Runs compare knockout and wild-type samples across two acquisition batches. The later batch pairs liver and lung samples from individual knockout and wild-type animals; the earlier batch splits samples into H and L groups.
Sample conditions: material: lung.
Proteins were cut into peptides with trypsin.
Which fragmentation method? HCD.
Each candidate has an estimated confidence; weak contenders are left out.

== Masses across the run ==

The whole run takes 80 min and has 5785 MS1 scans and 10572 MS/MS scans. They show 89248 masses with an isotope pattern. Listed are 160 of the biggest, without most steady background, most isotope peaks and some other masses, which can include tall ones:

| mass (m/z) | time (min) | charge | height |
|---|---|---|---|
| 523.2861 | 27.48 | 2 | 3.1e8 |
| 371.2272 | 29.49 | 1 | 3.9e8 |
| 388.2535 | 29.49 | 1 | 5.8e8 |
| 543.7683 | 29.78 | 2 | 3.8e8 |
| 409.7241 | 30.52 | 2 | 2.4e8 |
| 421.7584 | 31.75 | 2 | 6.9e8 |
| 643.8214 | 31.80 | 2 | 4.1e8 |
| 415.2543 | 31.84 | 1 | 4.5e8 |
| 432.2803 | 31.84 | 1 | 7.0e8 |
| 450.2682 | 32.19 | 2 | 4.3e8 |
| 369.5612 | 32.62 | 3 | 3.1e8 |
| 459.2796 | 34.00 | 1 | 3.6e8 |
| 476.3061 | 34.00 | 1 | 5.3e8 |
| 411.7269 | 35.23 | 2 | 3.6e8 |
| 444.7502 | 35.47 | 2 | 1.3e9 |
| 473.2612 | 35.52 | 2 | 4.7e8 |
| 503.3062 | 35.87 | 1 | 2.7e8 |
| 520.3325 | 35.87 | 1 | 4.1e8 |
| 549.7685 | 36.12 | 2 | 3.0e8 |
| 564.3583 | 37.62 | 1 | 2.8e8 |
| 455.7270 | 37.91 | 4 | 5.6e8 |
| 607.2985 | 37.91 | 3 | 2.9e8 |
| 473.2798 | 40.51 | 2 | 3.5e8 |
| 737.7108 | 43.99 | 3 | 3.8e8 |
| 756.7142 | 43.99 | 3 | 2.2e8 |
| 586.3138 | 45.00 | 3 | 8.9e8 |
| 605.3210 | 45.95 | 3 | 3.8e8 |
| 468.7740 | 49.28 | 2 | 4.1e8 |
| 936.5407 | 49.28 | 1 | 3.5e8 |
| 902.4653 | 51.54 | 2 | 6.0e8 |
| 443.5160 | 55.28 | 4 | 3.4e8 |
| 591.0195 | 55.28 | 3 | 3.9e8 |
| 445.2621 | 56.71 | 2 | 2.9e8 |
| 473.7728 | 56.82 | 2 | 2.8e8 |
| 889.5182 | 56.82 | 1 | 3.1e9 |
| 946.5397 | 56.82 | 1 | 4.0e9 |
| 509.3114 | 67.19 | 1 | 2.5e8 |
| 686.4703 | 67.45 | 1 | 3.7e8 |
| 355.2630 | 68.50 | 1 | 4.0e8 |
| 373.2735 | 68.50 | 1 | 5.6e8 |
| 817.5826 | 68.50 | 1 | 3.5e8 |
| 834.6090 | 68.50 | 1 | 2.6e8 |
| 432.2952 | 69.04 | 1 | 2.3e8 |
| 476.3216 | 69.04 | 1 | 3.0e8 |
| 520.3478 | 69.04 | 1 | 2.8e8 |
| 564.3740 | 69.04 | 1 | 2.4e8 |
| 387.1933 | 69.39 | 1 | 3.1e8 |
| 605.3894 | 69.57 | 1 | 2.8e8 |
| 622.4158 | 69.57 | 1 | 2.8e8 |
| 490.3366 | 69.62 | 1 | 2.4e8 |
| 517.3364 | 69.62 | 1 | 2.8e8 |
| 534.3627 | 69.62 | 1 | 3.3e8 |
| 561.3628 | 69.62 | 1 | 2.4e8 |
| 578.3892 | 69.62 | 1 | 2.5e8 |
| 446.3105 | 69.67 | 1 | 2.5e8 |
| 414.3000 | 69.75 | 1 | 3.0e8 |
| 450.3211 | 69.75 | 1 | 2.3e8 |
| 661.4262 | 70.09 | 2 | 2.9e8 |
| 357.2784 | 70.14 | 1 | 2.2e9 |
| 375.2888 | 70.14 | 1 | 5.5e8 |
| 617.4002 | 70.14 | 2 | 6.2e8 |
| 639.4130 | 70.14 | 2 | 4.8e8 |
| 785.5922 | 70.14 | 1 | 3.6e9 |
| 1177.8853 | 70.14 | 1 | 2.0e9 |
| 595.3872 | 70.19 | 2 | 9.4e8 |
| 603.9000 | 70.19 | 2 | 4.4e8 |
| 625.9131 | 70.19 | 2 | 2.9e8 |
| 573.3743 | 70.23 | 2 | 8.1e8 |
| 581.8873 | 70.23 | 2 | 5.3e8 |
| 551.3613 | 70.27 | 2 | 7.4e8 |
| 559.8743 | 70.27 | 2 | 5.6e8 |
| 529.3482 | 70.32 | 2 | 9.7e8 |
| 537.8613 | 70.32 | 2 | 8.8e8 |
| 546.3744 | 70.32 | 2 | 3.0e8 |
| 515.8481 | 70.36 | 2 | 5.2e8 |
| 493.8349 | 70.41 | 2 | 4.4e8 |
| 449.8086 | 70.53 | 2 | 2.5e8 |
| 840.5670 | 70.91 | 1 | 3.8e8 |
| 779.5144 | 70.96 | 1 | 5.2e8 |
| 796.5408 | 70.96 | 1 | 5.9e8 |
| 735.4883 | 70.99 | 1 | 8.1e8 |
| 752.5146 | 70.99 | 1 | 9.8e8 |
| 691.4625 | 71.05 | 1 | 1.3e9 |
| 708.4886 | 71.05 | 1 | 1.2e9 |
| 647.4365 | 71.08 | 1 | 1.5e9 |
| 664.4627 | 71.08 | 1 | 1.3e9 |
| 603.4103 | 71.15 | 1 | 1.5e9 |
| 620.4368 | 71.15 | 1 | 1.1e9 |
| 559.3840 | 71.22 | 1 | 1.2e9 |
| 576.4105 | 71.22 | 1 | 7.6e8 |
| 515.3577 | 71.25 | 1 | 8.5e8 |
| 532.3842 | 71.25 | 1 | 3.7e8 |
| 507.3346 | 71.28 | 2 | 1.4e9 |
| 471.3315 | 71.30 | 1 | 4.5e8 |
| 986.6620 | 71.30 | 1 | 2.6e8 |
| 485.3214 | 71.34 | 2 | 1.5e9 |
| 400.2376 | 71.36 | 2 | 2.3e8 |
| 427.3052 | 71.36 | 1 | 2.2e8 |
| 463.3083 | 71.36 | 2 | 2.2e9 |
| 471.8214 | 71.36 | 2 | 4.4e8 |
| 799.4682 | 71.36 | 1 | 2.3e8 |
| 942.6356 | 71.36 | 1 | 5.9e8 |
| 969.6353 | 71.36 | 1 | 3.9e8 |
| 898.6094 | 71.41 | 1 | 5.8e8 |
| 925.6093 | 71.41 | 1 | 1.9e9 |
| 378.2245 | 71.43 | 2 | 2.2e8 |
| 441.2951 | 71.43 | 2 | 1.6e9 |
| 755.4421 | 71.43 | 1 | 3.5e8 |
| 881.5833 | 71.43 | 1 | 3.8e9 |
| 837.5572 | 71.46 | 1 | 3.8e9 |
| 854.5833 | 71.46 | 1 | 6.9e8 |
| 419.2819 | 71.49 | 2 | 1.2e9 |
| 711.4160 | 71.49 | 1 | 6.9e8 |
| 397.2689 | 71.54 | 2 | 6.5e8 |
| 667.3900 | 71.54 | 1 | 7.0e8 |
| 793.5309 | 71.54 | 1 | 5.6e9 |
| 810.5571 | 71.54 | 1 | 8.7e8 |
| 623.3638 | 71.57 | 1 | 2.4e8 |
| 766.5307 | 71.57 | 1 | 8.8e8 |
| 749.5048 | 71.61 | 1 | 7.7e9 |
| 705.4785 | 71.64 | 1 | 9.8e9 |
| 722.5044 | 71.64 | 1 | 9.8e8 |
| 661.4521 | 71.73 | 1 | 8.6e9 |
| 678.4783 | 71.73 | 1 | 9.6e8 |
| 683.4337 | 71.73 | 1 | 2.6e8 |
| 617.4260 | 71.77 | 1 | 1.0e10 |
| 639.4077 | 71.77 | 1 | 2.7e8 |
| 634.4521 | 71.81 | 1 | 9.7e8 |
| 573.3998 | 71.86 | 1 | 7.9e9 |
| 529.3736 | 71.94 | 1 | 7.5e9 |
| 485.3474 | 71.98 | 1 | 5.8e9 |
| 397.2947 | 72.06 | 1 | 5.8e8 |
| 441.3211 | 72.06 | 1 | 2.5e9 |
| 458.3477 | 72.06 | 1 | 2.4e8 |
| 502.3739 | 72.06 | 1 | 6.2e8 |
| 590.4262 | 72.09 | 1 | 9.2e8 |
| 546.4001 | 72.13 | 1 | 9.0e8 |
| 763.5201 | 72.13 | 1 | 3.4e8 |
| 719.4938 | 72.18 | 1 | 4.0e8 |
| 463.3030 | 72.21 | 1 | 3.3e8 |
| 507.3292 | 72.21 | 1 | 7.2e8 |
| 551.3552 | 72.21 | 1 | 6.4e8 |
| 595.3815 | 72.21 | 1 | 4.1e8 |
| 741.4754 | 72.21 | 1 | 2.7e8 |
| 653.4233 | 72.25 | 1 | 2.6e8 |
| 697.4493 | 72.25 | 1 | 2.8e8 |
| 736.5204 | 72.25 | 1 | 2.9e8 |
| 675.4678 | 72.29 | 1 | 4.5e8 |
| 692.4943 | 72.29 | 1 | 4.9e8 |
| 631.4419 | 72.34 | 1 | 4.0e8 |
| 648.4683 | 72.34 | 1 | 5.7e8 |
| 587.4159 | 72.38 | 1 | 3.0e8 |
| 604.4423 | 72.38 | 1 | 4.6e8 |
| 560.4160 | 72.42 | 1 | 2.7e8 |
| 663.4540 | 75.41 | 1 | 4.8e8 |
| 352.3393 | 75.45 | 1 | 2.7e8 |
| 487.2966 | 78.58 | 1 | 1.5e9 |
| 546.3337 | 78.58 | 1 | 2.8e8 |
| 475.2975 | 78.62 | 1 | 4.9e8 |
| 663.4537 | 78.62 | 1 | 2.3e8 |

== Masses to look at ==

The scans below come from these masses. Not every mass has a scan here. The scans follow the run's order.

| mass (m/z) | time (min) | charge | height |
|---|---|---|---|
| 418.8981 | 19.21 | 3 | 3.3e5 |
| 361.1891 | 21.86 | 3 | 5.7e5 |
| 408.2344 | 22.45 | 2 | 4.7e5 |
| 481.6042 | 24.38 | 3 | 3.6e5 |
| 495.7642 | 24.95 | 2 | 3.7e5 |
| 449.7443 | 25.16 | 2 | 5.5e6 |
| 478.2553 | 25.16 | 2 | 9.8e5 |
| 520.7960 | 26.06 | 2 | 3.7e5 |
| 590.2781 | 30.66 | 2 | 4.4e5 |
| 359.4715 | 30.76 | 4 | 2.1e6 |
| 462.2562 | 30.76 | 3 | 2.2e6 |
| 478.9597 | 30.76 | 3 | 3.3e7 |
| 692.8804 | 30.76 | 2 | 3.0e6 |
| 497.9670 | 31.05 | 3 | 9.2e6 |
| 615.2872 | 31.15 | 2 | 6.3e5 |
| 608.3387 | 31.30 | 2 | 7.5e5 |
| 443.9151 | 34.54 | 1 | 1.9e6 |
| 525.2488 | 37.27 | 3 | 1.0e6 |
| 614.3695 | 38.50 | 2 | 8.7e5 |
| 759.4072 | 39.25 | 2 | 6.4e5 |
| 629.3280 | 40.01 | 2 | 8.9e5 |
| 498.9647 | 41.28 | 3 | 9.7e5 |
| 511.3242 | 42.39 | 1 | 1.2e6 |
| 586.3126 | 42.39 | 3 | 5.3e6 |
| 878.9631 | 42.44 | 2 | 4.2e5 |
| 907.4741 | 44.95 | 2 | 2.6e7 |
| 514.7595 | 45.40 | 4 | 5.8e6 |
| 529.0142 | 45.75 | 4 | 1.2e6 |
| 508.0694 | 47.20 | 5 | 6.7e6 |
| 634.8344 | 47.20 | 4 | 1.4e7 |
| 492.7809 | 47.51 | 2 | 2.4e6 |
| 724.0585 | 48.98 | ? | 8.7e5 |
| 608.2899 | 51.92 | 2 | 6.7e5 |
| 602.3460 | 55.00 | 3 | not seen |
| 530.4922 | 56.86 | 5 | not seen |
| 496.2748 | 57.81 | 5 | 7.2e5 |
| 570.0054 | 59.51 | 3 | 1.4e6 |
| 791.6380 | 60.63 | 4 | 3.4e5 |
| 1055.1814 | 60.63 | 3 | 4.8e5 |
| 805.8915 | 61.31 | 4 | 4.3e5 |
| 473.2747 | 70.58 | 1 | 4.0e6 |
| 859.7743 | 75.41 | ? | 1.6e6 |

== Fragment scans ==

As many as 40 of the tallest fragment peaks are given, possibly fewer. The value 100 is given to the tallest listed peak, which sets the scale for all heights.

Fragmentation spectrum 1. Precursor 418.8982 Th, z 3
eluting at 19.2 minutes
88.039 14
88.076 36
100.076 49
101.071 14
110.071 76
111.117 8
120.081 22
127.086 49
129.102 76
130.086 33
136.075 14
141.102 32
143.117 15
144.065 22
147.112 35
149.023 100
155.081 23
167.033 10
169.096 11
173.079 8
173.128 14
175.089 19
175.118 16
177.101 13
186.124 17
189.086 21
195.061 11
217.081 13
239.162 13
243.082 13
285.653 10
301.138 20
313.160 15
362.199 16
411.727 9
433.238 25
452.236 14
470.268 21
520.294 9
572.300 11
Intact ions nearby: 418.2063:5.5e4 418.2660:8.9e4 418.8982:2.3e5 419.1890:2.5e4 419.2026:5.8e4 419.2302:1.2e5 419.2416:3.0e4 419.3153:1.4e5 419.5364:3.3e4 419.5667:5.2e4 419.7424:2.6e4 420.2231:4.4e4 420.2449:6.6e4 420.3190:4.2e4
Annotation:
147.112 → y(1)
362.199 → y(4)
433.238 → y(5)
285.653 → y(6) 2+
470.268 → y(9) 2+
217.081 → b(2)
572.300 → b(5)
411.727 → b(7) 2+
129.102 → y(1)-H2O
130.086 → y(1)-NH3
88.039 → a(1)
189.086 → a(2)
110.071 → Imm-H
What it could be:
1. DTVK[Carbamidomethyl]ALHASGAK, probability 55%
2. DTVKALH[Carbamidomethyl]ASGAK, probability 15%
Too few site-determining ions to place the modification firmly.

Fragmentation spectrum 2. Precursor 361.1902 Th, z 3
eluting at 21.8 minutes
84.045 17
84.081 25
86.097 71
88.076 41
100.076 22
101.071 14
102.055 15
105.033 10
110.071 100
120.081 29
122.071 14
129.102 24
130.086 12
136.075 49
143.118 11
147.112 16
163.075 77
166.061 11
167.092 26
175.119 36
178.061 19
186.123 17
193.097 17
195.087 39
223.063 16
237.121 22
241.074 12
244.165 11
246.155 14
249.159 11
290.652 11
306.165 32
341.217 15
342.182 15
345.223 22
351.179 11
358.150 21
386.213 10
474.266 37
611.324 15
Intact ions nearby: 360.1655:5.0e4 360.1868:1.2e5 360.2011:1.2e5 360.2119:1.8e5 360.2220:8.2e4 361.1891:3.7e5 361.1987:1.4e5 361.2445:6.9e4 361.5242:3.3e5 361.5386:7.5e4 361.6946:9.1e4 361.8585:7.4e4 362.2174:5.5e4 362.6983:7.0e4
Annotation:
175.119 → y(1)
246.155 → y(2)
345.223 → y(3)
474.266 → y(4)
611.324 → y(5)
306.165 → y(5) 2+
342.182 → y(8) 3+
195.087 → b(2)
358.150 → b(3)
167.092 → a(2)
84.045 → Imm-E-H2O
86.097 → Imm-L/I
102.055 → Imm-E
110.071 → Imm-H
136.075 → Imm-Y
What it could be:
1. GHYLHEVAR, probability 99%

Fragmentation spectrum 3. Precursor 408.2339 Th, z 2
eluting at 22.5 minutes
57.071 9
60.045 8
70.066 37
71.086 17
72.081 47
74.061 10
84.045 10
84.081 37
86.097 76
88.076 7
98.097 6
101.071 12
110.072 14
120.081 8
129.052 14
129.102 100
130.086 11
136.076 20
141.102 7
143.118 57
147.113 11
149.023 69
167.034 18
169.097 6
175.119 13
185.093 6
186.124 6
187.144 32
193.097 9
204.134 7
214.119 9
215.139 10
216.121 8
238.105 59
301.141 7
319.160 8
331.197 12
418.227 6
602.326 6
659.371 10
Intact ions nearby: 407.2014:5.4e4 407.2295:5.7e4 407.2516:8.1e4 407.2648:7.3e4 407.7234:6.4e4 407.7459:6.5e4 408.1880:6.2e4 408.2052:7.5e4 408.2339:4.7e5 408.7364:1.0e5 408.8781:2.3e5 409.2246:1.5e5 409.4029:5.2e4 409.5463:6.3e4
Annotation:
147.113 → y(1)
331.197 → y(3)
418.227 → y(4)
659.371 → y(7)
214.119 → b(2)
130.086 → y(1)-NH3
129.102 → a(1)
186.124 → a(2)
60.045 → Imm-S
70.066 → Imm-P
72.081 → Imm-V
84.081 → Imm-K-NH3
86.097 → Imm-L/I
What it could be:
1. [Carbamidomethyl]-VGLASPSK, probability 70%

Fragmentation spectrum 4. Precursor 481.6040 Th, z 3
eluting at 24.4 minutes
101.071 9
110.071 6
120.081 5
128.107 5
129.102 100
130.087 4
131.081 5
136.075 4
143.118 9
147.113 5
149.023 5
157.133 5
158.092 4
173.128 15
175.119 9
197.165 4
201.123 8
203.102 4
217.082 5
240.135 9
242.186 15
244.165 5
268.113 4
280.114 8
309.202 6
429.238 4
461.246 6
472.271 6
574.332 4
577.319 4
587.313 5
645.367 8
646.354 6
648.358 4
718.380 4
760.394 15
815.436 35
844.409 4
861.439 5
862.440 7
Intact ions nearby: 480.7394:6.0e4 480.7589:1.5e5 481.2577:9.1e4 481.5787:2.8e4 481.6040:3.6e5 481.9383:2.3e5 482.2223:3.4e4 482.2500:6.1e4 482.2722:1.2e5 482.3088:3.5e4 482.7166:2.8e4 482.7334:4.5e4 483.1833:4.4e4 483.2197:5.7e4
Annotation:
175.119 → y(1)
718.380 → y(6)
815.436 → y(7)
472.271 → y(8) 2+
587.313 → y(10) 2+
158.092 → y(1)-NH3
129.102 → a(1)
242.186 → a(2)
101.071 → Imm-Q
What it could be:
1. [Carbamidomethyl]-VITEKPSVQTQR, probability 40%

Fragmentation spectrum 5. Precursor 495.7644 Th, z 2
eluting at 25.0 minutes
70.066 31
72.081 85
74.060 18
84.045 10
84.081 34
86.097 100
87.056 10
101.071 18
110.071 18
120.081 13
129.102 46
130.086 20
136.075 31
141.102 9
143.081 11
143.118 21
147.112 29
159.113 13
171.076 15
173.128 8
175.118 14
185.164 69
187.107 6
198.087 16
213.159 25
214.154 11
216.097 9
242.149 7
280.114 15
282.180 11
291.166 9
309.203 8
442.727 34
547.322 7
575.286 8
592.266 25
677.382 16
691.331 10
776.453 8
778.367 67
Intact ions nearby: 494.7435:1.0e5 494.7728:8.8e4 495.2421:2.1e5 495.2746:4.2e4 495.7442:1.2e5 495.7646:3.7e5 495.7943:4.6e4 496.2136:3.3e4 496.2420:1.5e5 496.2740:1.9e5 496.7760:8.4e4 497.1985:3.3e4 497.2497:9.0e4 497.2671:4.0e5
Annotation:
175.118 → y(1)
592.266 → y(5)
691.331 → y(6)
778.367 → y(7)
213.159 → b(2)
282.180 → b(3)-H2O
185.164 → a(2)
159.113 → internal-SV-CO
187.107 → internal-SV
72.081 → Imm-V
84.045 → Imm-E-H2O
86.097 → Imm-L/I
87.056 → Imm-N
What it could be:
1. VLSVSENSR, probability 98%

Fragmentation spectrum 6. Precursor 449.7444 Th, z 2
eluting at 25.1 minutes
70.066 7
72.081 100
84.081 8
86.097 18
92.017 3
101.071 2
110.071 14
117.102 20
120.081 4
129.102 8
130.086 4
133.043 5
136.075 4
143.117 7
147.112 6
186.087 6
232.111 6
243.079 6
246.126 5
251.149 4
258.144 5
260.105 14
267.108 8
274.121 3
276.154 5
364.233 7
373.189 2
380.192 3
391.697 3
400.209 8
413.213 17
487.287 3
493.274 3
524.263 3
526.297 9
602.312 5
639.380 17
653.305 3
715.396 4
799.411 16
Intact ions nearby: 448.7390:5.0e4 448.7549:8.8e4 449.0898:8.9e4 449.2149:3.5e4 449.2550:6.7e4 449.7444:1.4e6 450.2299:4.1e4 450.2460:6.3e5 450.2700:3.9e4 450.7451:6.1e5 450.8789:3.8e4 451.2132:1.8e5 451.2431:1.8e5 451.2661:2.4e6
Annotation:
147.112 → y(1)
276.154 → y(2)
413.213 → y(3)
526.297 → y(4)
639.380 → y(5)
799.411 → y(6)
400.209 → y(6) 2+
260.105 → b(2)
373.189 → b(3)
129.102 → y(1)-H2O
130.086 → y(1)-NH3
258.144 → y(2)-H2O
391.697 → y(6)-NH3 2+
232.111 → a(2)
246.126 → internal-C[Carbamidomethyl]L-CO
251.149 → internal-LH
267.108 → internal-HE
274.121 → internal-C[Carbamidomethyl]L
364.233 → internal-LLH
380.192 → internal-LHE
493.274 → internal-LLHE
524.263 → internal-C[Carbamidomethyl]LLH
72.081 → Imm-V
84.081 → Imm-K-NH3
86.097 → Imm-L/I
110.071 → Imm-H
133.043 → Imm-C(cam)
What it could be:
1. VC[Carbamidomethyl]LLHEK, probability 99%

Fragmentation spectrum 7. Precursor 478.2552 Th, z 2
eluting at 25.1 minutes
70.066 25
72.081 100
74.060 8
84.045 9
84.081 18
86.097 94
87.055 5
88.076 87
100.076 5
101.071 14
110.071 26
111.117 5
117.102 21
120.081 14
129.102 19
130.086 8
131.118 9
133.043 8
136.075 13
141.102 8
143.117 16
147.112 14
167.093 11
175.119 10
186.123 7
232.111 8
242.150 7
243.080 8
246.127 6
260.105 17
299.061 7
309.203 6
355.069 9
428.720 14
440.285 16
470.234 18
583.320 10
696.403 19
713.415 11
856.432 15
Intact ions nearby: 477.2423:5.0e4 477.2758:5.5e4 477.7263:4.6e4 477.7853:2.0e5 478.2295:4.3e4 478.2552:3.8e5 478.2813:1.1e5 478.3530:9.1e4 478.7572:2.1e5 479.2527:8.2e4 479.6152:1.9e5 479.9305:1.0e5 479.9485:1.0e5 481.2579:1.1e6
Against scan 6, the neutral mass is about 57.02 Da heavier. Shared peaks include that scan's b(2) and y(1). Moved by the same mass, divided by the ion's charge: scan 6's y(3) to 470.234, y(4) to 583.320, y(5) to 696.403, y(6) to 856.432, y(6) 2+ to 428.720.
Annotation:
147.112 → y(1)
470.234 → y(3)
583.320 → y(4)
696.403 → y(5)
856.432 → y(6)
428.720 → y(6) 2+
260.105 → b(2)
129.102 → y(1)-H2O
130.086 → y(1)-NH3
232.111 → a(2)
72.081 → Imm-V
84.045 → Imm-E-H2O
84.081 → Imm-K-NH3
86.097 → Imm-L/I
110.071 → Imm-H
133.043 → Imm-C(cam)
What it could be:
1. VC[Carbamidomethyl]LLH[Carbamidomethyl]EK, probability 60%
2. VC[Carbamidomethyl]LLHE[Carbamidomethyl]K, probability 15%
Too few site-determining ions to place the modification firmly.

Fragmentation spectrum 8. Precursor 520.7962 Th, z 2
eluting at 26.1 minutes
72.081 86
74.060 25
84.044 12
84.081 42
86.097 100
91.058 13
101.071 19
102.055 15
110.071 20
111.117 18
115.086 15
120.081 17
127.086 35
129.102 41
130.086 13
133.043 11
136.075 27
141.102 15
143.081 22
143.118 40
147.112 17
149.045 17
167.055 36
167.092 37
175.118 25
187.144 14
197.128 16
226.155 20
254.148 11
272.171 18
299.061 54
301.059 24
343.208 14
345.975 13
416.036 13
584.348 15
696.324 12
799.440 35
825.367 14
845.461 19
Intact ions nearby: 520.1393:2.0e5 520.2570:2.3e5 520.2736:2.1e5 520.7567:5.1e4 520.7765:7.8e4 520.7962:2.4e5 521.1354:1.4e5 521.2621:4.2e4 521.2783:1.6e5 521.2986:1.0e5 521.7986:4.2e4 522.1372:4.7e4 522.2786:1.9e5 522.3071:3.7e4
Annotation:
175.118 → y(1)
272.171 → y(2)
343.208 → y(3)
584.348 → y(5)
799.440 → y(7)
143.081 → b(2)
115.086 → a(2)
72.081 → Imm-V
84.044 → Imm-Q-NH3
86.097 → Imm-L/I
101.071 → Imm-Q
What it could be:
1. AAVSQQLAPR, probability 99%

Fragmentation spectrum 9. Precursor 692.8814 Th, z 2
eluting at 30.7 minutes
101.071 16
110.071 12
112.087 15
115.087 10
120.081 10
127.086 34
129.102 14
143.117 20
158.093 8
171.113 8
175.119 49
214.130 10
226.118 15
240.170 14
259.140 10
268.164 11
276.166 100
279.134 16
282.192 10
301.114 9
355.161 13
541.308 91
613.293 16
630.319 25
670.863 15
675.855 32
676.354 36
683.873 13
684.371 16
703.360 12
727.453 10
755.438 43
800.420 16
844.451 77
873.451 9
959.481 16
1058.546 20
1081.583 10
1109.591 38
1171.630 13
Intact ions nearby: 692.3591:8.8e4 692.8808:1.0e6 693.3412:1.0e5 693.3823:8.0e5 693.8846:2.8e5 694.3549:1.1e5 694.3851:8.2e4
Annotation:
175.119 → y(1)
276.166 → y(2)
630.319 → y(5)
844.451 → y(7)
959.481 → y(8)
1058.546 → y(9)
1171.630 → y(10)
214.130 → b(1)
541.308 → b(4)
755.438 → b(6)
1109.591 → b(9)
158.093 → y(1)-NH3
259.140 → y(2)-NH3
613.293 → y(5)-NH3
683.873 → parent-H2O 2+
684.371 → parent-NH3 2+
226.118 → internal-PQ
355.161 → internal-PQE
101.071 → Imm-Q
112.087 → Imm-R-NH3
What it could be:
1. [Carbamidomethyl]-RLVDTLPQETR, probability 90%

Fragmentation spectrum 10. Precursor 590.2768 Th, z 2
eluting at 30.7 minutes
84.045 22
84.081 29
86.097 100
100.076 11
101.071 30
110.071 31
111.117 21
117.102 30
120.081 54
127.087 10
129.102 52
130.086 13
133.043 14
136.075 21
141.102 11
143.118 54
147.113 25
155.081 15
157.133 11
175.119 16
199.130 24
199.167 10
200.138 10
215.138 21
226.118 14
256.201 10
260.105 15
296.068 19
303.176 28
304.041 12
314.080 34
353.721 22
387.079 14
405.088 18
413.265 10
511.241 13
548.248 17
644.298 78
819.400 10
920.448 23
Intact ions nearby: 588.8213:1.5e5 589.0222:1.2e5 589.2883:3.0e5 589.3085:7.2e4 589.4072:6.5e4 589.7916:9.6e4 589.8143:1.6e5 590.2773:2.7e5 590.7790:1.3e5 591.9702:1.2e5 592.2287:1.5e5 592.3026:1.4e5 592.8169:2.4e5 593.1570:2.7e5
Annotation:
147.113 → y(1)
819.400 → y(7)
920.448 → y(8)
260.105 → b(2)
129.102 → y(1)-H2O
130.086 → y(1)-NH3
84.081 → Imm-K-NH3
86.097 → Imm-L/I
133.043 → Imm-C(cam)
What it could be:
1. VC[Carbamidomethyl]TDC[Carbamidomethyl]GINLK, probability 65%

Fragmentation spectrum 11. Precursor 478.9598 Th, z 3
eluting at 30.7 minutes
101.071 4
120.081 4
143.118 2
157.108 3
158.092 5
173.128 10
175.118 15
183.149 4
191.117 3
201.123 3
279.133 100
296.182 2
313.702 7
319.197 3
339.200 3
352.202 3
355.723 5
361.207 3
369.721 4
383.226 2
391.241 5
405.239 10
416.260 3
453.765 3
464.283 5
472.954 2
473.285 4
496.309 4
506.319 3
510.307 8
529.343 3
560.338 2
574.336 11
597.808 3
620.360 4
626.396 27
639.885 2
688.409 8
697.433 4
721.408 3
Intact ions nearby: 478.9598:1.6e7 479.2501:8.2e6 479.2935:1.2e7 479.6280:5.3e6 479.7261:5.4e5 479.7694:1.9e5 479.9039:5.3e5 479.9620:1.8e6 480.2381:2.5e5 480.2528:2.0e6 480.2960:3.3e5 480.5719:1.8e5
Annotation:
175.118 → y(1)
416.260 → y(3)
529.343 → y(4)
626.396 → y(5)
313.702 → y(5) 2+
697.433 → y(6)
639.885 → y(11) 2+
157.108 → b(2) 2+
319.197 → b(5) 2+
369.721 → b(6) 2+
405.239 → b(7) 2+
453.765 → b(8) 2+
510.307 → b(9) 2+
574.336 → b(10) 2+
158.092 → y(1)-NH3
296.182 → b(2)-NH3
506.319 → b(4)-NH3
620.360 → b(5)-NH3
721.408 → b(6)-NH3
361.207 → b(6)-NH3 2+
472.954 → parent-H2O 3+
473.285 → parent-NH3 3+
339.200 → internal-PIQ
383.226 → internal-TAPI
101.071 → Imm-Q
What it could be:
1. RRPLNTAPIQLR, probability 99%

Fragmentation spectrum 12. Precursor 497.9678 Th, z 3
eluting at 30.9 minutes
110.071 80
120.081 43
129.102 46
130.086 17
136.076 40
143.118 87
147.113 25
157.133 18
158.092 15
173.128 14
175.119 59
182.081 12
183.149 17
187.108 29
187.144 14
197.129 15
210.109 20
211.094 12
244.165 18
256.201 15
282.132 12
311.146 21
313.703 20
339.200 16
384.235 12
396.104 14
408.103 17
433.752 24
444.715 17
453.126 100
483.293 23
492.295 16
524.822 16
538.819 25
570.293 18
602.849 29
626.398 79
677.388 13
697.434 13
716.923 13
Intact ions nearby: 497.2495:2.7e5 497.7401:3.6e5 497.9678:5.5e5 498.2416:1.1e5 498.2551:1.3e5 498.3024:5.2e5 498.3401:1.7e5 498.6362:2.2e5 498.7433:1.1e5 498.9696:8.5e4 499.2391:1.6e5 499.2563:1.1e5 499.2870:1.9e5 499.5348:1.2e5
Annotation:
175.119 → y(1)
626.398 → y(5)
313.703 → y(5) 2+
697.434 → y(6)
433.752 → b(7) 2+
538.819 → b(9) 2+
602.849 → b(10) 2+
158.092 → y(1)-NH3
677.388 → b(5)-NH3
492.295 → parent-NH3 3+
339.200 → internal-PIQ
What it could be:
1. [Carbamidomethyl]-RRPLNTAPIQLR, probability 30%

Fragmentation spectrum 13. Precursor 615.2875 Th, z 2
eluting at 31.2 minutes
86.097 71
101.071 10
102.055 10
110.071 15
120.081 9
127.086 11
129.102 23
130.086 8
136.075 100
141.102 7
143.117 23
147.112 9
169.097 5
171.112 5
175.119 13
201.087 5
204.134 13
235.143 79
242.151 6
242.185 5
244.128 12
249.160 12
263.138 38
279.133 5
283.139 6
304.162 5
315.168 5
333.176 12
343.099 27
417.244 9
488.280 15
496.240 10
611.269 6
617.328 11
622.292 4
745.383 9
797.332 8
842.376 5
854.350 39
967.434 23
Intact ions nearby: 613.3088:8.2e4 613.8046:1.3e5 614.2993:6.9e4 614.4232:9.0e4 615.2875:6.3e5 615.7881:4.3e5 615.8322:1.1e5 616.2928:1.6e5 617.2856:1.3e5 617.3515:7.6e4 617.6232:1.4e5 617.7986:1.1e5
Annotation:
147.112 → y(1)
333.176 → y(2)
496.240 → y(3)
611.269 → y(4)
797.332 → y(6)
854.350 → y(7)
967.434 → y(8)
263.138 → b(2)
129.102 → y(1)-H2O
130.086 → y(1)-NH3
315.168 → y(2)-H2O
235.143 → a(2)
143.117 → internal-IG-CO
171.112 → internal-IG
86.097 → Imm-L/I
102.055 → Imm-E
136.075 → Imm-Y
What it could be:
1. VYIGGEDYE[Carbamidomethyl]K, probability 75%

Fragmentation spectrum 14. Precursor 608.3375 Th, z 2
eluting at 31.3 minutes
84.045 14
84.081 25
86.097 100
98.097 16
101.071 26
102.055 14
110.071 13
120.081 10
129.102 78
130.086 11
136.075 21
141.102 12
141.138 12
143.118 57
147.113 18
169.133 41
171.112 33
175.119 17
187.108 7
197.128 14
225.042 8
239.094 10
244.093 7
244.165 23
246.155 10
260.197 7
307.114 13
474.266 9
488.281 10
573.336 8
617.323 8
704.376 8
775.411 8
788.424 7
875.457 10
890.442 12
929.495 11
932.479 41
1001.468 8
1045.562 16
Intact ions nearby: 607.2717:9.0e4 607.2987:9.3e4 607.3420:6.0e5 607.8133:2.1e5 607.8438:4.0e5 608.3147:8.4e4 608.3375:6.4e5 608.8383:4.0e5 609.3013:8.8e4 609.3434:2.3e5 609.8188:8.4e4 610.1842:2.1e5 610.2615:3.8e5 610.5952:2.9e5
Annotation:
175.119 → y(1)
246.155 → y(2)
474.266 → y(4)
573.336 → y(5)
788.424 → y(7)
875.457 → y(8)
932.479 → y(9)
1045.562 → y(10)
171.112 → b(2)
143.118 → a(2)
84.045 → Imm-E-H2O
86.097 → Imm-L/I
102.055 → Imm-E
What it could be:
1. AVIGSNTVVEAR, probability 99%

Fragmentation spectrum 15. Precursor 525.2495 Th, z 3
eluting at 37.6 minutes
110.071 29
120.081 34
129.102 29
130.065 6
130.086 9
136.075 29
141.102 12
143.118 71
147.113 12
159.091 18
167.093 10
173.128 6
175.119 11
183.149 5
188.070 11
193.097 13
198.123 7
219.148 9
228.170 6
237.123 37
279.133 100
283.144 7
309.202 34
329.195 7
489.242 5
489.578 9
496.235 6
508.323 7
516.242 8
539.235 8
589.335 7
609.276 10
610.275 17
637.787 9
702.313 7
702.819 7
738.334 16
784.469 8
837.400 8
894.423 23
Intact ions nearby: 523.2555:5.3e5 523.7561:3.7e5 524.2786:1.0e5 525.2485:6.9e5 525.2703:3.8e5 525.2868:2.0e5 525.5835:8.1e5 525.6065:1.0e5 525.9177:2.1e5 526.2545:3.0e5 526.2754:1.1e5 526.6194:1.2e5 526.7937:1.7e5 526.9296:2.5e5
Annotation:
175.119 → y(1)
539.235 → y(4)
610.275 → y(5)
738.334 → y(6)
837.400 → y(7)
894.423 → y(8)
516.242 → y(9) 2+
609.276 → y(11) 2+
702.313 → y(12) 2+
143.118 → a(1)
329.195 → a(2)
110.071 → Imm-H
120.081 → Imm-F
159.091 → Imm-W
702.819 → y(12) 2+ iso1
What it could be:
1. [Carbamidomethyl]-LWADHGVQAC[Carbamidomethyl]FGR, probability 85%

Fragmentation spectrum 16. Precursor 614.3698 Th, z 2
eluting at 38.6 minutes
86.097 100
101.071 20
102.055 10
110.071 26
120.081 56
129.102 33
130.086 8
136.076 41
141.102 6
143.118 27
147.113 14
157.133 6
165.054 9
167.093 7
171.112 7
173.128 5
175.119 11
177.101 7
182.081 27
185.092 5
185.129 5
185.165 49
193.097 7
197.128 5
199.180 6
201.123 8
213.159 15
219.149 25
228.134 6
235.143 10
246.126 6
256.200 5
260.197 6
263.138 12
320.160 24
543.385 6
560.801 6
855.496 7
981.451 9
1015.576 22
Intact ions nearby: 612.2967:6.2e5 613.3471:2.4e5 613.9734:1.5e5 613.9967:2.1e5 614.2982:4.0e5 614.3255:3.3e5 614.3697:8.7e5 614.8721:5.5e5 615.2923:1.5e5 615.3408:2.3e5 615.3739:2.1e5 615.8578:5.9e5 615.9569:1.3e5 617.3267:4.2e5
Annotation:
147.113 → y(1)
260.197 → y(2)
543.385 → y(5)
1015.576 → y(9)
213.159 → b(2)
129.102 → y(1)-H2O
130.086 → y(1)-NH3
185.165 → a(2)
86.097 → Imm-L/I
101.071 → Imm-Q
102.055 → Imm-E
What it could be:
1. VLSEQQGLLLK, probability 75%

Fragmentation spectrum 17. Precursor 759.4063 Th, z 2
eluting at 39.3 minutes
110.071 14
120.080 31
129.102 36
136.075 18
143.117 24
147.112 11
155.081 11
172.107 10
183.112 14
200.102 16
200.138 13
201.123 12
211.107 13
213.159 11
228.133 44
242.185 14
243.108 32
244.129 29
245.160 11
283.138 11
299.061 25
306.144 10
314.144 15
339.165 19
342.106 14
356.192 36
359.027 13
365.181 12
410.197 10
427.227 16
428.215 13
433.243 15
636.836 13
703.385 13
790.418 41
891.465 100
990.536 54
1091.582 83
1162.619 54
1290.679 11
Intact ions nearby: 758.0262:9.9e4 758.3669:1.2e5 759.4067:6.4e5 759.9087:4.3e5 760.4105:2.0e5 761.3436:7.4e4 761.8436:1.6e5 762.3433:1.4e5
Annotation:
433.243 → y(4)
703.385 → y(6)
790.418 → y(7)
891.465 → y(8)
990.536 → y(9)
1091.582 → y(10)
1162.619 → y(11)
1290.679 → y(12)
228.133 → b(2)
356.192 → b(3)
427.227 → b(4)
636.836 → y(12)-H2O 2+
211.107 → b(2)-NH3
339.165 → b(3)-NH3
200.138 → a(2)
155.081 → internal-PG
172.107 → internal-QA-CO
183.112 → internal-TV-H2O
200.102 → internal-QA
201.123 → internal-TV
243.108 → internal-NQ
314.144 → internal-NQA
120.080 → Imm-F
What it could be:
1. LNQATVTSNRPGLF, probability 99%

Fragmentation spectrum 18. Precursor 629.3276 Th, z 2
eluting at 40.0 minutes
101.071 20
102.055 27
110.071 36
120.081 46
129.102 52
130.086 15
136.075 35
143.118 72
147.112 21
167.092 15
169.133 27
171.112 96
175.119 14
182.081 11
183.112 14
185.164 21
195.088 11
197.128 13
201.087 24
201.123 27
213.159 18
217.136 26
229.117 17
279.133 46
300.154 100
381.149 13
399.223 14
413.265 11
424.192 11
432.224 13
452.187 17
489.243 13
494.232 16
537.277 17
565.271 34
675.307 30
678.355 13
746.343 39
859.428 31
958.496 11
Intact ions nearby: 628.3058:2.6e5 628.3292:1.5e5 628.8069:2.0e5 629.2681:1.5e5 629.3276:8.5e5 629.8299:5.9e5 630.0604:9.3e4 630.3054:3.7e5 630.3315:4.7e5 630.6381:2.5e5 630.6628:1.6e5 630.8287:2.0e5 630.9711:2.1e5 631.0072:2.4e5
Annotation:
182.081 → y(1)
432.224 → y(3)
489.243 → y(4)
675.307 → y(6)
746.343 → y(7)
859.428 → y(8)
958.496 → y(9)
171.112 → b(2)
300.154 → b(3)
399.223 → b(4)
143.118 → a(2)
167.092 → internal-GH-CO
185.164 → internal-VL-CO
195.088 → internal-GH
201.087 → internal-AE
201.123 → internal-EV-CO
213.159 → internal-VL
229.117 → internal-EV
381.149 → internal-GEGH
102.055 → Imm-E
110.071 → Imm-H
136.075 → Imm-Y
What it could be:
1. VAEVLAGEGHLY, probability 99%

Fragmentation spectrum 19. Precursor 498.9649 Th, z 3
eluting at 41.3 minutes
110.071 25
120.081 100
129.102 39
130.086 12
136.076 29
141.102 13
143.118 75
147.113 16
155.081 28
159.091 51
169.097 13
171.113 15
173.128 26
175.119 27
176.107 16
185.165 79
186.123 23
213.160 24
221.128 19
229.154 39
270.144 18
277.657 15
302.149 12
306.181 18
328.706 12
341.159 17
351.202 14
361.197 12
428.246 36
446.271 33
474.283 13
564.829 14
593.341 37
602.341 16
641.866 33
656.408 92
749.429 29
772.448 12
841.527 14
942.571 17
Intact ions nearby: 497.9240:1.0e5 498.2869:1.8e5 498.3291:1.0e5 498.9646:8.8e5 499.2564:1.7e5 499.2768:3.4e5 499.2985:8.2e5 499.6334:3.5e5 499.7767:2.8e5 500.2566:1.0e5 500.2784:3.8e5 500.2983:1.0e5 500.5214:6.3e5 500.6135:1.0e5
Annotation:
175.119 → y(1)
446.271 → y(4)
656.408 → y(6)
328.706 → y(6) 2+
841.527 → y(7)
942.571 → y(8)
564.829 → y(9) 2+
593.341 → y(10) 2+
641.866 → y(11) 2+
428.246 → y(11) 3+
213.160 → b(2)
185.165 → a(2)
341.159 → internal-PGW
159.091 → Imm-W
What it could be:
1. LVPGWTK[Carbamidomethyl]PITIGR, probability 90%

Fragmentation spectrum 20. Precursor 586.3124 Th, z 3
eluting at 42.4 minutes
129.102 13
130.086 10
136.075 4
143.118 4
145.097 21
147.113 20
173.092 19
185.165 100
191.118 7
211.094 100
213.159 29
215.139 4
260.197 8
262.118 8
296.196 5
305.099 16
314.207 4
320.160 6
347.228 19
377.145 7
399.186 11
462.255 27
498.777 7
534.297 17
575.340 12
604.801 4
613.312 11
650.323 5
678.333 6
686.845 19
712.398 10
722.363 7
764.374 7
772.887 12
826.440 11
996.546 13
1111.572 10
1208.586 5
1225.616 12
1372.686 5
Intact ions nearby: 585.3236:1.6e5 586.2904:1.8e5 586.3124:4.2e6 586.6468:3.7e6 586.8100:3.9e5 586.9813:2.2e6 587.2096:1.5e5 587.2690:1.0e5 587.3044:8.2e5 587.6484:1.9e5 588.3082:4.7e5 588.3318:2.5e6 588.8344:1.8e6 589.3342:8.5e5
Annotation:
147.113 → y(1)
260.197 → y(2)
347.228 → y(3)
462.255 → y(4)
575.340 → y(5)
712.398 → y(6)
826.440 → y(7)
996.546 → y(9)
498.777 → y(9) 2+
1111.572 → y(10)
1225.616 → y(11)
613.312 → y(11) 2+
1372.686 → y(12)
686.845 → y(12) 2+
722.363 → y(13) 2+
772.887 → y(14) 2+
213.159 → b(2)
314.207 → b(3)
129.102 → y(1)-H2O
130.086 → y(1)-NH3
1208.586 → y(11)-NH3
604.801 → y(11)-NH3 2+
678.333 → y(12)-NH3 2+
764.374 → y(14)-NH3 2+
296.196 → b(3)-H2O
185.165 → a(2)
145.097 → internal-TA-CO
173.092 → internal-TA
215.139 → internal-IT
262.118 → internal-FN
320.160 → internal-TAF
377.145 → internal-FND
What it could be:
1. VITAFNDGLNHLDSLK, probability 99%

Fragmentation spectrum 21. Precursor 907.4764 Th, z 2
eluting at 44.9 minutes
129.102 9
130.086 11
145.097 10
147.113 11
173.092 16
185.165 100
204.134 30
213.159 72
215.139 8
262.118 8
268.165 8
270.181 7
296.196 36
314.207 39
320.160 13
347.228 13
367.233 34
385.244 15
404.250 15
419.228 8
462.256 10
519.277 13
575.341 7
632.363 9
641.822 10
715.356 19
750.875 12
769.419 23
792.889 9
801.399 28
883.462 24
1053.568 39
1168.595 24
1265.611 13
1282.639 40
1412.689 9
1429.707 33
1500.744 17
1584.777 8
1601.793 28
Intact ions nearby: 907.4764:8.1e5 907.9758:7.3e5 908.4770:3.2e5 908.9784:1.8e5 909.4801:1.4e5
Compared with scan 20, this peptide measures about 57.02 Da heavier. Shared peaks include that scan's b(2), b(3), y(1), y(3), y(4) and y(5). Shifted by that mass: scan 20's y(6) to 769.419, y(7) to 883.462, y(9) to 1053.568, y(10) to 1168.595, y(11) to 1282.639.
Annotation:
147.113 → y(1)
347.228 → y(3)
462.256 → y(4)
575.341 → y(5)
769.419 → y(6)
883.462 → y(7)
1053.568 → y(9)
1168.595 → y(10)
1282.639 → y(11)
641.822 → y(11) 2+
1429.707 → y(12)
715.356 → y(12) 2+
1500.744 → y(13)
750.875 → y(13) 2+
1601.793 → y(14)
801.399 → y(14) 2+
213.159 → b(2)
314.207 → b(3)
385.244 → b(4)
129.102 → y(1)-H2O
130.086 → y(1)-NH3
1265.611 → y(11)-NH3
1412.689 → y(12)-NH3
1584.777 → y(14)-NH3
792.889 → y(14)-NH3 2+
296.196 → b(3)-H2O
367.233 → b(4)-H2O
185.165 → a(2)
145.097 → internal-TA-CO
173.092 → internal-TA
215.139 → internal-IT
262.118 → internal-FN
320.160 → internal-TAF
What it could be:
1. VITAFNDGLNH[Carbamidomethyl]LDSLK, probability 60%
2. VITAFNDGLNHLD[Carbamidomethyl]SLK, probability 15%
Too few site-determining ions to place the modification firmly.

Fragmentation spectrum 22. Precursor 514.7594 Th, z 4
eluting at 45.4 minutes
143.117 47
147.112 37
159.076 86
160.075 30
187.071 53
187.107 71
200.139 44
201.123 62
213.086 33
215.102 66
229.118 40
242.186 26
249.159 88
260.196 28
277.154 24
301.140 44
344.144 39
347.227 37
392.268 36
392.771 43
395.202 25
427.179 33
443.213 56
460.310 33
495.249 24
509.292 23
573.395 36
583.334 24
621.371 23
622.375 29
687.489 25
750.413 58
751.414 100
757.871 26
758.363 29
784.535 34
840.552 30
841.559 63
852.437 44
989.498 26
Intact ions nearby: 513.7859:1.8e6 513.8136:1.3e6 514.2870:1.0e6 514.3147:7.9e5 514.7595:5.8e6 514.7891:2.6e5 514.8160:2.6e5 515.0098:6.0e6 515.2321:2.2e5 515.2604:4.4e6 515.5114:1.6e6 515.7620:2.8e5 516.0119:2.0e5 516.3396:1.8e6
Annotation:
147.112 → y(1)
260.196 → y(2)
583.334 → y(4)
852.437 → y(7)
989.498 → y(8)
495.249 → y(8) 2+
757.871 → y(13) 2+
215.102 → b(2)
443.213 → b(4)
242.186 → y(2)-H2O
187.107 → a(2)
344.144 → internal-DID
427.179 → internal-DVPD
What it could be:
1. VDIDVPDVDVHGPDWHLK, probability 90%

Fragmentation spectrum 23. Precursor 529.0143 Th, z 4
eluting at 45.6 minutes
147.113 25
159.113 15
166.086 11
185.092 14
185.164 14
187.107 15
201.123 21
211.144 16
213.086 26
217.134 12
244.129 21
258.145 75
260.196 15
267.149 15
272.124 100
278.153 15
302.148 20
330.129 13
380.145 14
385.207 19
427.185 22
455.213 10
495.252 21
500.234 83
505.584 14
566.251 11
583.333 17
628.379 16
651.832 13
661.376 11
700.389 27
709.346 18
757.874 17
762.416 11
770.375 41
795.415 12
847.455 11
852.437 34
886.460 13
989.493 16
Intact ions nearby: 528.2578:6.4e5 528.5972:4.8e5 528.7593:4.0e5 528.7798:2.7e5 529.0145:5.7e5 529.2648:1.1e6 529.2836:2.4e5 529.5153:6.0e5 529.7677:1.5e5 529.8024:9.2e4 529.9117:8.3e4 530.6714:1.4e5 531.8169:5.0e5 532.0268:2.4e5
Against scan 22, this peptide measures about 57.02 Da heavier. Shared peaks include that scan's y(1), y(2), y(4), y(7), y(8), y(8) 2+ and y(13) 2+. Shifted by that mass: that scan's b(2) to 272.124, b(4) to 500.234.
Annotation:
147.113 → y(1)
260.196 → y(2)
583.333 → y(4)
795.415 → y(6)
852.437 → y(7)
989.493 → y(8)
495.252 → y(8) 2+
651.832 → y(11) 2+
709.346 → y(12) 2+
757.874 → y(13) 2+
505.584 → y(13) 3+
272.124 → b(2)
385.207 → b(3)
500.234 → b(4)
244.129 → a(2)
185.092 → internal-PD-CO
213.086 → internal-PD
330.129 → internal-DVD
427.185 → internal-DVPD
What it could be:
1. [Carbamidomethyl]-VDIDVPDVDVHGPDWHLK, probability 75%

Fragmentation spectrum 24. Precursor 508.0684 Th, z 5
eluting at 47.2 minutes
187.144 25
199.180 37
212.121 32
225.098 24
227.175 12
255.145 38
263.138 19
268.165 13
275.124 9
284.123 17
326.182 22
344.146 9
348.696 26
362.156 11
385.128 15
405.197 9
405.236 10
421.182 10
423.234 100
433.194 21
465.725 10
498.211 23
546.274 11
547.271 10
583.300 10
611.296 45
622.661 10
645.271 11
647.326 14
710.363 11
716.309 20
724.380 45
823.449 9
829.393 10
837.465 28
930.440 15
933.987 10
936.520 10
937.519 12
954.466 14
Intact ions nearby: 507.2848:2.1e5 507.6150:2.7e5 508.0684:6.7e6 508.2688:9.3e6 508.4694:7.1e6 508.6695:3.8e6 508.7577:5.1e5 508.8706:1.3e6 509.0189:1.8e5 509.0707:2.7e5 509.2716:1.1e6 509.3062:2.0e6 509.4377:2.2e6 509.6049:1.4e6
Annotation:
255.145 → y(2)
326.182 → y(3)
423.234 → y(4)
212.121 → y(4) 2+
954.466 → y(9)
227.175 → b(2)
611.296 → b(5)
724.380 → b(6)
837.465 → b(7)
622.661 → b(17) 3+
199.180 → a(2)
583.300 → a(5)
225.098 → internal-SH
268.165 → internal-PAV
275.124 → internal-HH
284.123 → internal-PAD
344.146 → internal-SHH-H2O
362.156 → internal-SHH
385.128 → internal-SHC[Carbamidomethyl]
421.182 → internal-HPAD
433.194 → internal-ASHH
498.211 → internal-LSHC[Carbamidomethyl]
What it could be:
1. LLSHC[Carbamidomethyl]LLVTLASHHPADFTPAVH, probability 99%

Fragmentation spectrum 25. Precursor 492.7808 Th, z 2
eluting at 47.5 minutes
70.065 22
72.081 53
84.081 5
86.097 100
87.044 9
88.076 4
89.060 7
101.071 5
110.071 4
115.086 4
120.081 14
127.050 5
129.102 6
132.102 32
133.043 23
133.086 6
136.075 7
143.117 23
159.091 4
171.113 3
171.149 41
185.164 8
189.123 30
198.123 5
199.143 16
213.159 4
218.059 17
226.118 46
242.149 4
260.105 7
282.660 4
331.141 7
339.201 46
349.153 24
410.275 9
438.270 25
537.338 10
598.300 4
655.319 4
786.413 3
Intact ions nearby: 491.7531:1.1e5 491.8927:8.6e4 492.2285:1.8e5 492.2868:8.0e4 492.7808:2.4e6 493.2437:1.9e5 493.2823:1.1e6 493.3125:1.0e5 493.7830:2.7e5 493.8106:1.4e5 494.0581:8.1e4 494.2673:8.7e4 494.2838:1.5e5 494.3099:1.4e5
Annotation:
132.102 → y(1)
189.123 → y(2)
349.153 → y(3)
786.413 → y(7)
199.143 → b(2)
537.338 → b(5)
171.113 → y(2)-H2O
331.141 → y(3)-H2O
171.149 → a(2)
185.164 → internal-LV-CO
198.123 → internal-PQ-CO
213.159 → internal-LV
218.059 → internal-C[Carbamidomethyl]G
226.118 → internal-PQ
242.149 → internal-QL
260.105 → internal-VC[Carbamidomethyl]
339.201 → internal-PQL
438.270 → internal-VPQL
598.300 → internal-PQLVC[Carbamidomethyl]
655.319 → internal-PQLVC[Carbamidomethyl]G
70.065 → Imm-P
72.081 → Imm-V
86.097 → Imm-L/I
101.071 → Imm-Q
133.043 → Imm-C(cam)
What it could be:
1. VVPQLVC[Carbamidomethyl]GL, probability 99%

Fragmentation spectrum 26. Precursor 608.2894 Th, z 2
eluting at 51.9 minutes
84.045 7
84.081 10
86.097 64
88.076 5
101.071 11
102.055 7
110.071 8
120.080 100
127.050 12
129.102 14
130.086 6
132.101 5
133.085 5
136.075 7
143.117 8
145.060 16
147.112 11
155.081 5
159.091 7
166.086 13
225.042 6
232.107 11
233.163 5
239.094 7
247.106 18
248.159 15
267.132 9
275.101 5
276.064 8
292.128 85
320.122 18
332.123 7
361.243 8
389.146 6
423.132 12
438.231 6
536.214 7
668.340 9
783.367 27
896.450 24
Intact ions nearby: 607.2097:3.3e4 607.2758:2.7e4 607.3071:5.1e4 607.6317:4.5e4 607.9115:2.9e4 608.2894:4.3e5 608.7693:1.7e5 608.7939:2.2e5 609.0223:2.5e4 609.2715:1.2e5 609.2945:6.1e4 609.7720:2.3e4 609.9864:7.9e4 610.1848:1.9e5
Annotation:
147.112 → y(1)
248.159 → y(2)
361.243 → y(3)
668.340 → y(5)
783.367 → y(6)
896.450 → y(7)
320.122 → b(2)
129.102 → y(1)-H2O
130.086 → y(1)-NH3
145.060 → a(1)
292.128 → a(2)
276.064 → internal-DC[Carbamidomethyl]
389.146 → internal-IDC[Carbamidomethyl]
423.132 → internal-DC[Carbamidomethyl]F
536.214 → internal-FIDC[Carbamidomethyl]
84.081 → Imm-K-NH3
86.097 → Imm-L/I
120.080 → Imm-F
What it could be:
1. [Carbamidomethyl]-DFIDC[Carbamidomethyl]FLTK, probability 65%
2. D[Carbamidomethyl]FIDC[Carbamidomethyl]FLTK, probability 5%
Too few site-determining ions to place the modification firmly.

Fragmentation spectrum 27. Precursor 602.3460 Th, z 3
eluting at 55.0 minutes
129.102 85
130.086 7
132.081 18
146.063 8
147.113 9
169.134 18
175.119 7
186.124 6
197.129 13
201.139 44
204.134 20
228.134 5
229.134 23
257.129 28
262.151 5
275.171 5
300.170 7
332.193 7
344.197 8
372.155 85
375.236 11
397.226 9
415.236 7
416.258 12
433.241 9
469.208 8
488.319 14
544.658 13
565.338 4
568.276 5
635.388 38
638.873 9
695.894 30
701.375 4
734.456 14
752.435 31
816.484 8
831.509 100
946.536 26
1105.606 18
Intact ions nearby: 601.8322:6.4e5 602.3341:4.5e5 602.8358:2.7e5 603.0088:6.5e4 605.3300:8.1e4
Annotation:
147.113 → y(1)
204.134 → y(2)
275.171 → y(3)
332.193 → y(4)
433.241 → y(5)
565.338 → y(12) 2+
638.873 → y(13) 2+
695.894 → y(14) 2+
752.435 → y(15) 2+
816.484 → y(16) 2+
544.658 → y(16) 3+
415.236 → b(3)
129.102 → y(1)-H2O
130.086 → y(1)-NH3
186.124 → y(2)-H2O
397.226 → b(3)-H2O
146.063 → a(1)
What it could be:
1. [Acetyl]-MKLNFSGLRALVTGAGK, probability 90%

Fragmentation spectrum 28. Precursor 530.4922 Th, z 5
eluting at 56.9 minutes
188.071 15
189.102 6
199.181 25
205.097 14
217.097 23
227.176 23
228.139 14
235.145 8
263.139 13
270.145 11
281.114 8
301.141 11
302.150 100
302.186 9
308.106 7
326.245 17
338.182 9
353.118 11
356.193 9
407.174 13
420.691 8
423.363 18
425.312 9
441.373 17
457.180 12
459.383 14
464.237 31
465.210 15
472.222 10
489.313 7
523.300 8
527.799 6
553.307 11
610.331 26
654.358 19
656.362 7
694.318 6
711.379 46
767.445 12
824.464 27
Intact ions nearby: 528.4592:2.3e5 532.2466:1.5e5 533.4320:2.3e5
Annotation:
654.358 → y(4)
711.379 → y(5)
356.193 → y(5) 2+
824.464 → y(6)
What it could be:
1. YELGSGLAVLRSHEPLTLGRWHR via the M+1 peak, probability 50%

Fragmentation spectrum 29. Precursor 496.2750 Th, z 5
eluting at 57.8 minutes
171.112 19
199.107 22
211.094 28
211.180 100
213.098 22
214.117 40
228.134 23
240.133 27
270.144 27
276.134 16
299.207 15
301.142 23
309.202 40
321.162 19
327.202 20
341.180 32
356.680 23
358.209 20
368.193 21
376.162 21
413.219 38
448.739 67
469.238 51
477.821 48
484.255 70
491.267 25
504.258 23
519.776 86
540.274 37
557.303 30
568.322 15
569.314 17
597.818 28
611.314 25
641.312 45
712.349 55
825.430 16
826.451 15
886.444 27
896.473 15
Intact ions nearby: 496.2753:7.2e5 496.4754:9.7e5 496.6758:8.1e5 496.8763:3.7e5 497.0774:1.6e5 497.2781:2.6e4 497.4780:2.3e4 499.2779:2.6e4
Annotation: -
What it could be: not identified

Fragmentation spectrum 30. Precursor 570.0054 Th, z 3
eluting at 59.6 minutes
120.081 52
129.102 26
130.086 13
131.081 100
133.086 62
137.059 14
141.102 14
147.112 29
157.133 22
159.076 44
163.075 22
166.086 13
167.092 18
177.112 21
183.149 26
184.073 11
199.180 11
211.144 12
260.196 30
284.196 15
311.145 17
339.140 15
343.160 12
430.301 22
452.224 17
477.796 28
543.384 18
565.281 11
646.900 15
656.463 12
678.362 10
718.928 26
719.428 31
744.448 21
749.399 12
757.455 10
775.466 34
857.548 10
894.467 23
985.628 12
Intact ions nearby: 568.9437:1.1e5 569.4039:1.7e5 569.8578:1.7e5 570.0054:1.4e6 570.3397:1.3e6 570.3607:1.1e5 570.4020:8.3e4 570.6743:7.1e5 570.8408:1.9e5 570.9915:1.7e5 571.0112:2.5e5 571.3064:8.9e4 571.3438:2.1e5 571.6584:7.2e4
Annotation:
147.112 → y(1)
260.196 → y(2)
430.301 → y(4)
543.384 → y(5)
656.463 → y(6)
985.628 → y(9)
646.900 → y(11) 2+
718.928 → y(13) 2+
775.466 → y(14) 2+
159.076 → b(2)
129.102 → y(1)-H2O
130.086 → y(1)-NH3
131.081 → a(2)
284.196 → internal-ILG
339.140 → internal-SGH[Carbamidomethyl]
452.224 → internal-LSGH[Carbamidomethyl]
719.428 → y(13) 2+ iso1
What it could be:
1. SALSGH[Carbamidomethyl]LETVILGLLK, probability 70%

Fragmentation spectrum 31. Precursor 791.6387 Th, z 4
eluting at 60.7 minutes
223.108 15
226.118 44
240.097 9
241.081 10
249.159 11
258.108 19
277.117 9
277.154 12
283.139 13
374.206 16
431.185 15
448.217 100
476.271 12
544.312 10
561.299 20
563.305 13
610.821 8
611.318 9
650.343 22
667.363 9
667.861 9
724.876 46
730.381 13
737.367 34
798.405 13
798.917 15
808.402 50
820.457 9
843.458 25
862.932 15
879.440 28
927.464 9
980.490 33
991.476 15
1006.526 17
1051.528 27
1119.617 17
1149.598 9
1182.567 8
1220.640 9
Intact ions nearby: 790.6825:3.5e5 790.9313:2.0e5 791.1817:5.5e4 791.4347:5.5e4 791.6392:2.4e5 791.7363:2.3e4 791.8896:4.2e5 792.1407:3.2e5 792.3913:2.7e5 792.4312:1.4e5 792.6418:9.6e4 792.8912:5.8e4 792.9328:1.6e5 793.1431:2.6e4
Annotation:
476.271 → y(4)
563.305 → y(5)
737.367 → y(7)
808.402 → y(8)
879.440 → y(9)
980.490 → y(10)
1051.528 → y(11)
1182.567 → y(12)
1149.598 → b(9)
1220.640 → b(10)
610.821 → b(10) 2+
667.363 → b(11) 2+
724.876 → b(12) 2+
798.405 → b(13) 2+
862.932 → b(14) 2+
991.476 → b(16) 2+
240.097 → internal-EQ-H2O
258.108 → internal-EQ
277.117 → internal-FE
611.318 → b(10) 2+ iso1
667.861 → b(11) 2+ iso1
What it could be:
1. DIKEKLC[Carbamidomethyl]YVALDFEQEMATAASSSSLEK, probability 99%

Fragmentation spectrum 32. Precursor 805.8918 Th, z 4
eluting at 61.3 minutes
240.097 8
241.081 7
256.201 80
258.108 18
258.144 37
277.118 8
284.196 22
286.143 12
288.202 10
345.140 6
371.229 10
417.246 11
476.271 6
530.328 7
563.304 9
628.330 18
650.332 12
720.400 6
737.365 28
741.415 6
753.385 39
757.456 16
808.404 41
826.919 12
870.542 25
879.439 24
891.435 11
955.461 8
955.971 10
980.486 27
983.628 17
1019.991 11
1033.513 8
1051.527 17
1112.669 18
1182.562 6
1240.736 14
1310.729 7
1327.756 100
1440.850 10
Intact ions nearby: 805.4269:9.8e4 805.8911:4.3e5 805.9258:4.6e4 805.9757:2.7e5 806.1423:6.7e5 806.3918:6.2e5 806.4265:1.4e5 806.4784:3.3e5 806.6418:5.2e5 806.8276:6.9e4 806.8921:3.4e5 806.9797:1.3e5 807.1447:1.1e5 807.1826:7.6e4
Annotation:
476.271 → y(4)
563.304 → y(5)
650.332 → y(6)
737.365 → y(7)
808.404 → y(8)
879.439 → y(9)
980.486 → y(10)
1051.527 → y(11)
1182.562 → y(12)
286.143 → b(2)
753.385 → b(12) 2+
826.919 → b(13) 2+
891.435 → b(14) 2+
955.461 → b(15) 2+
1019.991 → b(16) 2+
371.229 → y(3)-H2O
1033.513 → y(11)-H2O
258.144 → a(2)
240.097 → internal-EQ-H2O
258.108 → internal-EQ
277.118 → internal-FE
284.196 → internal-VAL
955.971 → b(15) 2+ iso1
What it could be:
1. [Carbamidomethyl]-DIKEKLC[Carbamidomethyl]YVALDFEQEMATAASSSSLEK, probability 35%

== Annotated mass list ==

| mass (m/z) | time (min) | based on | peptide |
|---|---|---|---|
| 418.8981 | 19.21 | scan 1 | DTVK[Carbamidomethyl]ALHASGAK (uncertain) |
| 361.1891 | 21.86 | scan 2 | GHYLHEVAR |
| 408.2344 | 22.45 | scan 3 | [Carbamidomethyl]-VGLASPSK (uncertain) |
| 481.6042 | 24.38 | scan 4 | [Carbamidomethyl]-VITEKPSVQTQR (only a guess) |
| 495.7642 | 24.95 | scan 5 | VLSVSENSR |
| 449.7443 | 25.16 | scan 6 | VC[Carbamidomethyl]LLHEK |
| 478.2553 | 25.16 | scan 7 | VC[Carbamidomethyl]LLH[Carbamidomethyl]EK (uncertain) |
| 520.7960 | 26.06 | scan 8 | AAVSQQLAPR |
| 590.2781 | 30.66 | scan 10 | VC[Carbamidomethyl]TDC[Carbamidomethyl]GINLK (uncertain) |
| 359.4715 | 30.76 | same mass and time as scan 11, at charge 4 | RRPLNTAPIQLR |
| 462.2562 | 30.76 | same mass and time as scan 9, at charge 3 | [Carbamidomethyl]-RLVDTLPQETR |
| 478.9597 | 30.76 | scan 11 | RRPLNTAPIQLR |
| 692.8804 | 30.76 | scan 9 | [Carbamidomethyl]-RLVDTLPQETR |
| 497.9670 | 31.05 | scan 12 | [Carbamidomethyl]-RRPLNTAPIQLR (only a guess) |
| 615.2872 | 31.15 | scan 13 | VYIGGEDYE[Carbamidomethyl]K (uncertain) |
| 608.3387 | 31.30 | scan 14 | AVIGSNTVVEAR |
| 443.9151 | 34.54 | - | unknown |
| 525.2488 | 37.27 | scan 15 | [Carbamidomethyl]-LWADHGVQAC[Carbamidomethyl]FGR |
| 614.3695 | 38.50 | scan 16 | VLSEQQGLLLK (uncertain) |
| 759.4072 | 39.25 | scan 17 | LNQATVTSNRPGLF |
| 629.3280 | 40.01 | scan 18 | VAEVLAGEGHLY |
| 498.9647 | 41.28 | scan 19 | LVPGWTK[Carbamidomethyl]PITIGR |
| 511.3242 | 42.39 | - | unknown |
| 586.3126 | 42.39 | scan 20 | VITAFNDGLNHLDSLK |
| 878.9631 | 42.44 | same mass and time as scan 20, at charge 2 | VITAFNDGLNHLDSLK |
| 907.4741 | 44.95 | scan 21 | VITAFNDGLNH[Carbamidomethyl]LDSLK (uncertain) |
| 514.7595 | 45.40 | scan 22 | VDIDVPDVDVHGPDWHLK |
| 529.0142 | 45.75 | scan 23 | [Carbamidomethyl]-VDIDVPDVDVHGPDWHLK (uncertain) |
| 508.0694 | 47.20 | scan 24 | LLSHC[Carbamidomethyl]LLVTLASHHPADFTPAVH |
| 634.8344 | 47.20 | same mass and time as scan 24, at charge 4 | LLSHC[Carbamidomethyl]LLVTLASHHPADFTPAVH |
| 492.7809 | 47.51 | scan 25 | VVPQLVC[Carbamidomethyl]GL |
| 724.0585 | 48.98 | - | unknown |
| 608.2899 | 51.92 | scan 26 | [Carbamidomethyl]-DFIDC[Carbamidomethyl]FLTK (uncertain) |
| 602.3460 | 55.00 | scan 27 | [Acetyl]-MKLNFSGLRALVTGAGK |
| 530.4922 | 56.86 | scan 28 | YELGSGLAVLRSHEPLTLGRWHR via the M+1 peak (uncertain) |
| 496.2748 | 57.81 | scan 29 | unknown |
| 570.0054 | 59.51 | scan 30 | SALSGH[Carbamidomethyl]LETVILGLLK (uncertain) |
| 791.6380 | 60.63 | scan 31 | DIKEKLC[Carbamidomethyl]YVALDFEQEMATAASSSSLEK |
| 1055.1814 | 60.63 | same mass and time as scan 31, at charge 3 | DIKEKLC[Carbamidomethyl]YVALDFEQEMATAASSSSLEK |
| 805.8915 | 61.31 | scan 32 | [Carbamidomethyl]-DIKEKLC[Carbamidomethyl]YVALDFEQEMATAASSSSLEK (only a guess) |
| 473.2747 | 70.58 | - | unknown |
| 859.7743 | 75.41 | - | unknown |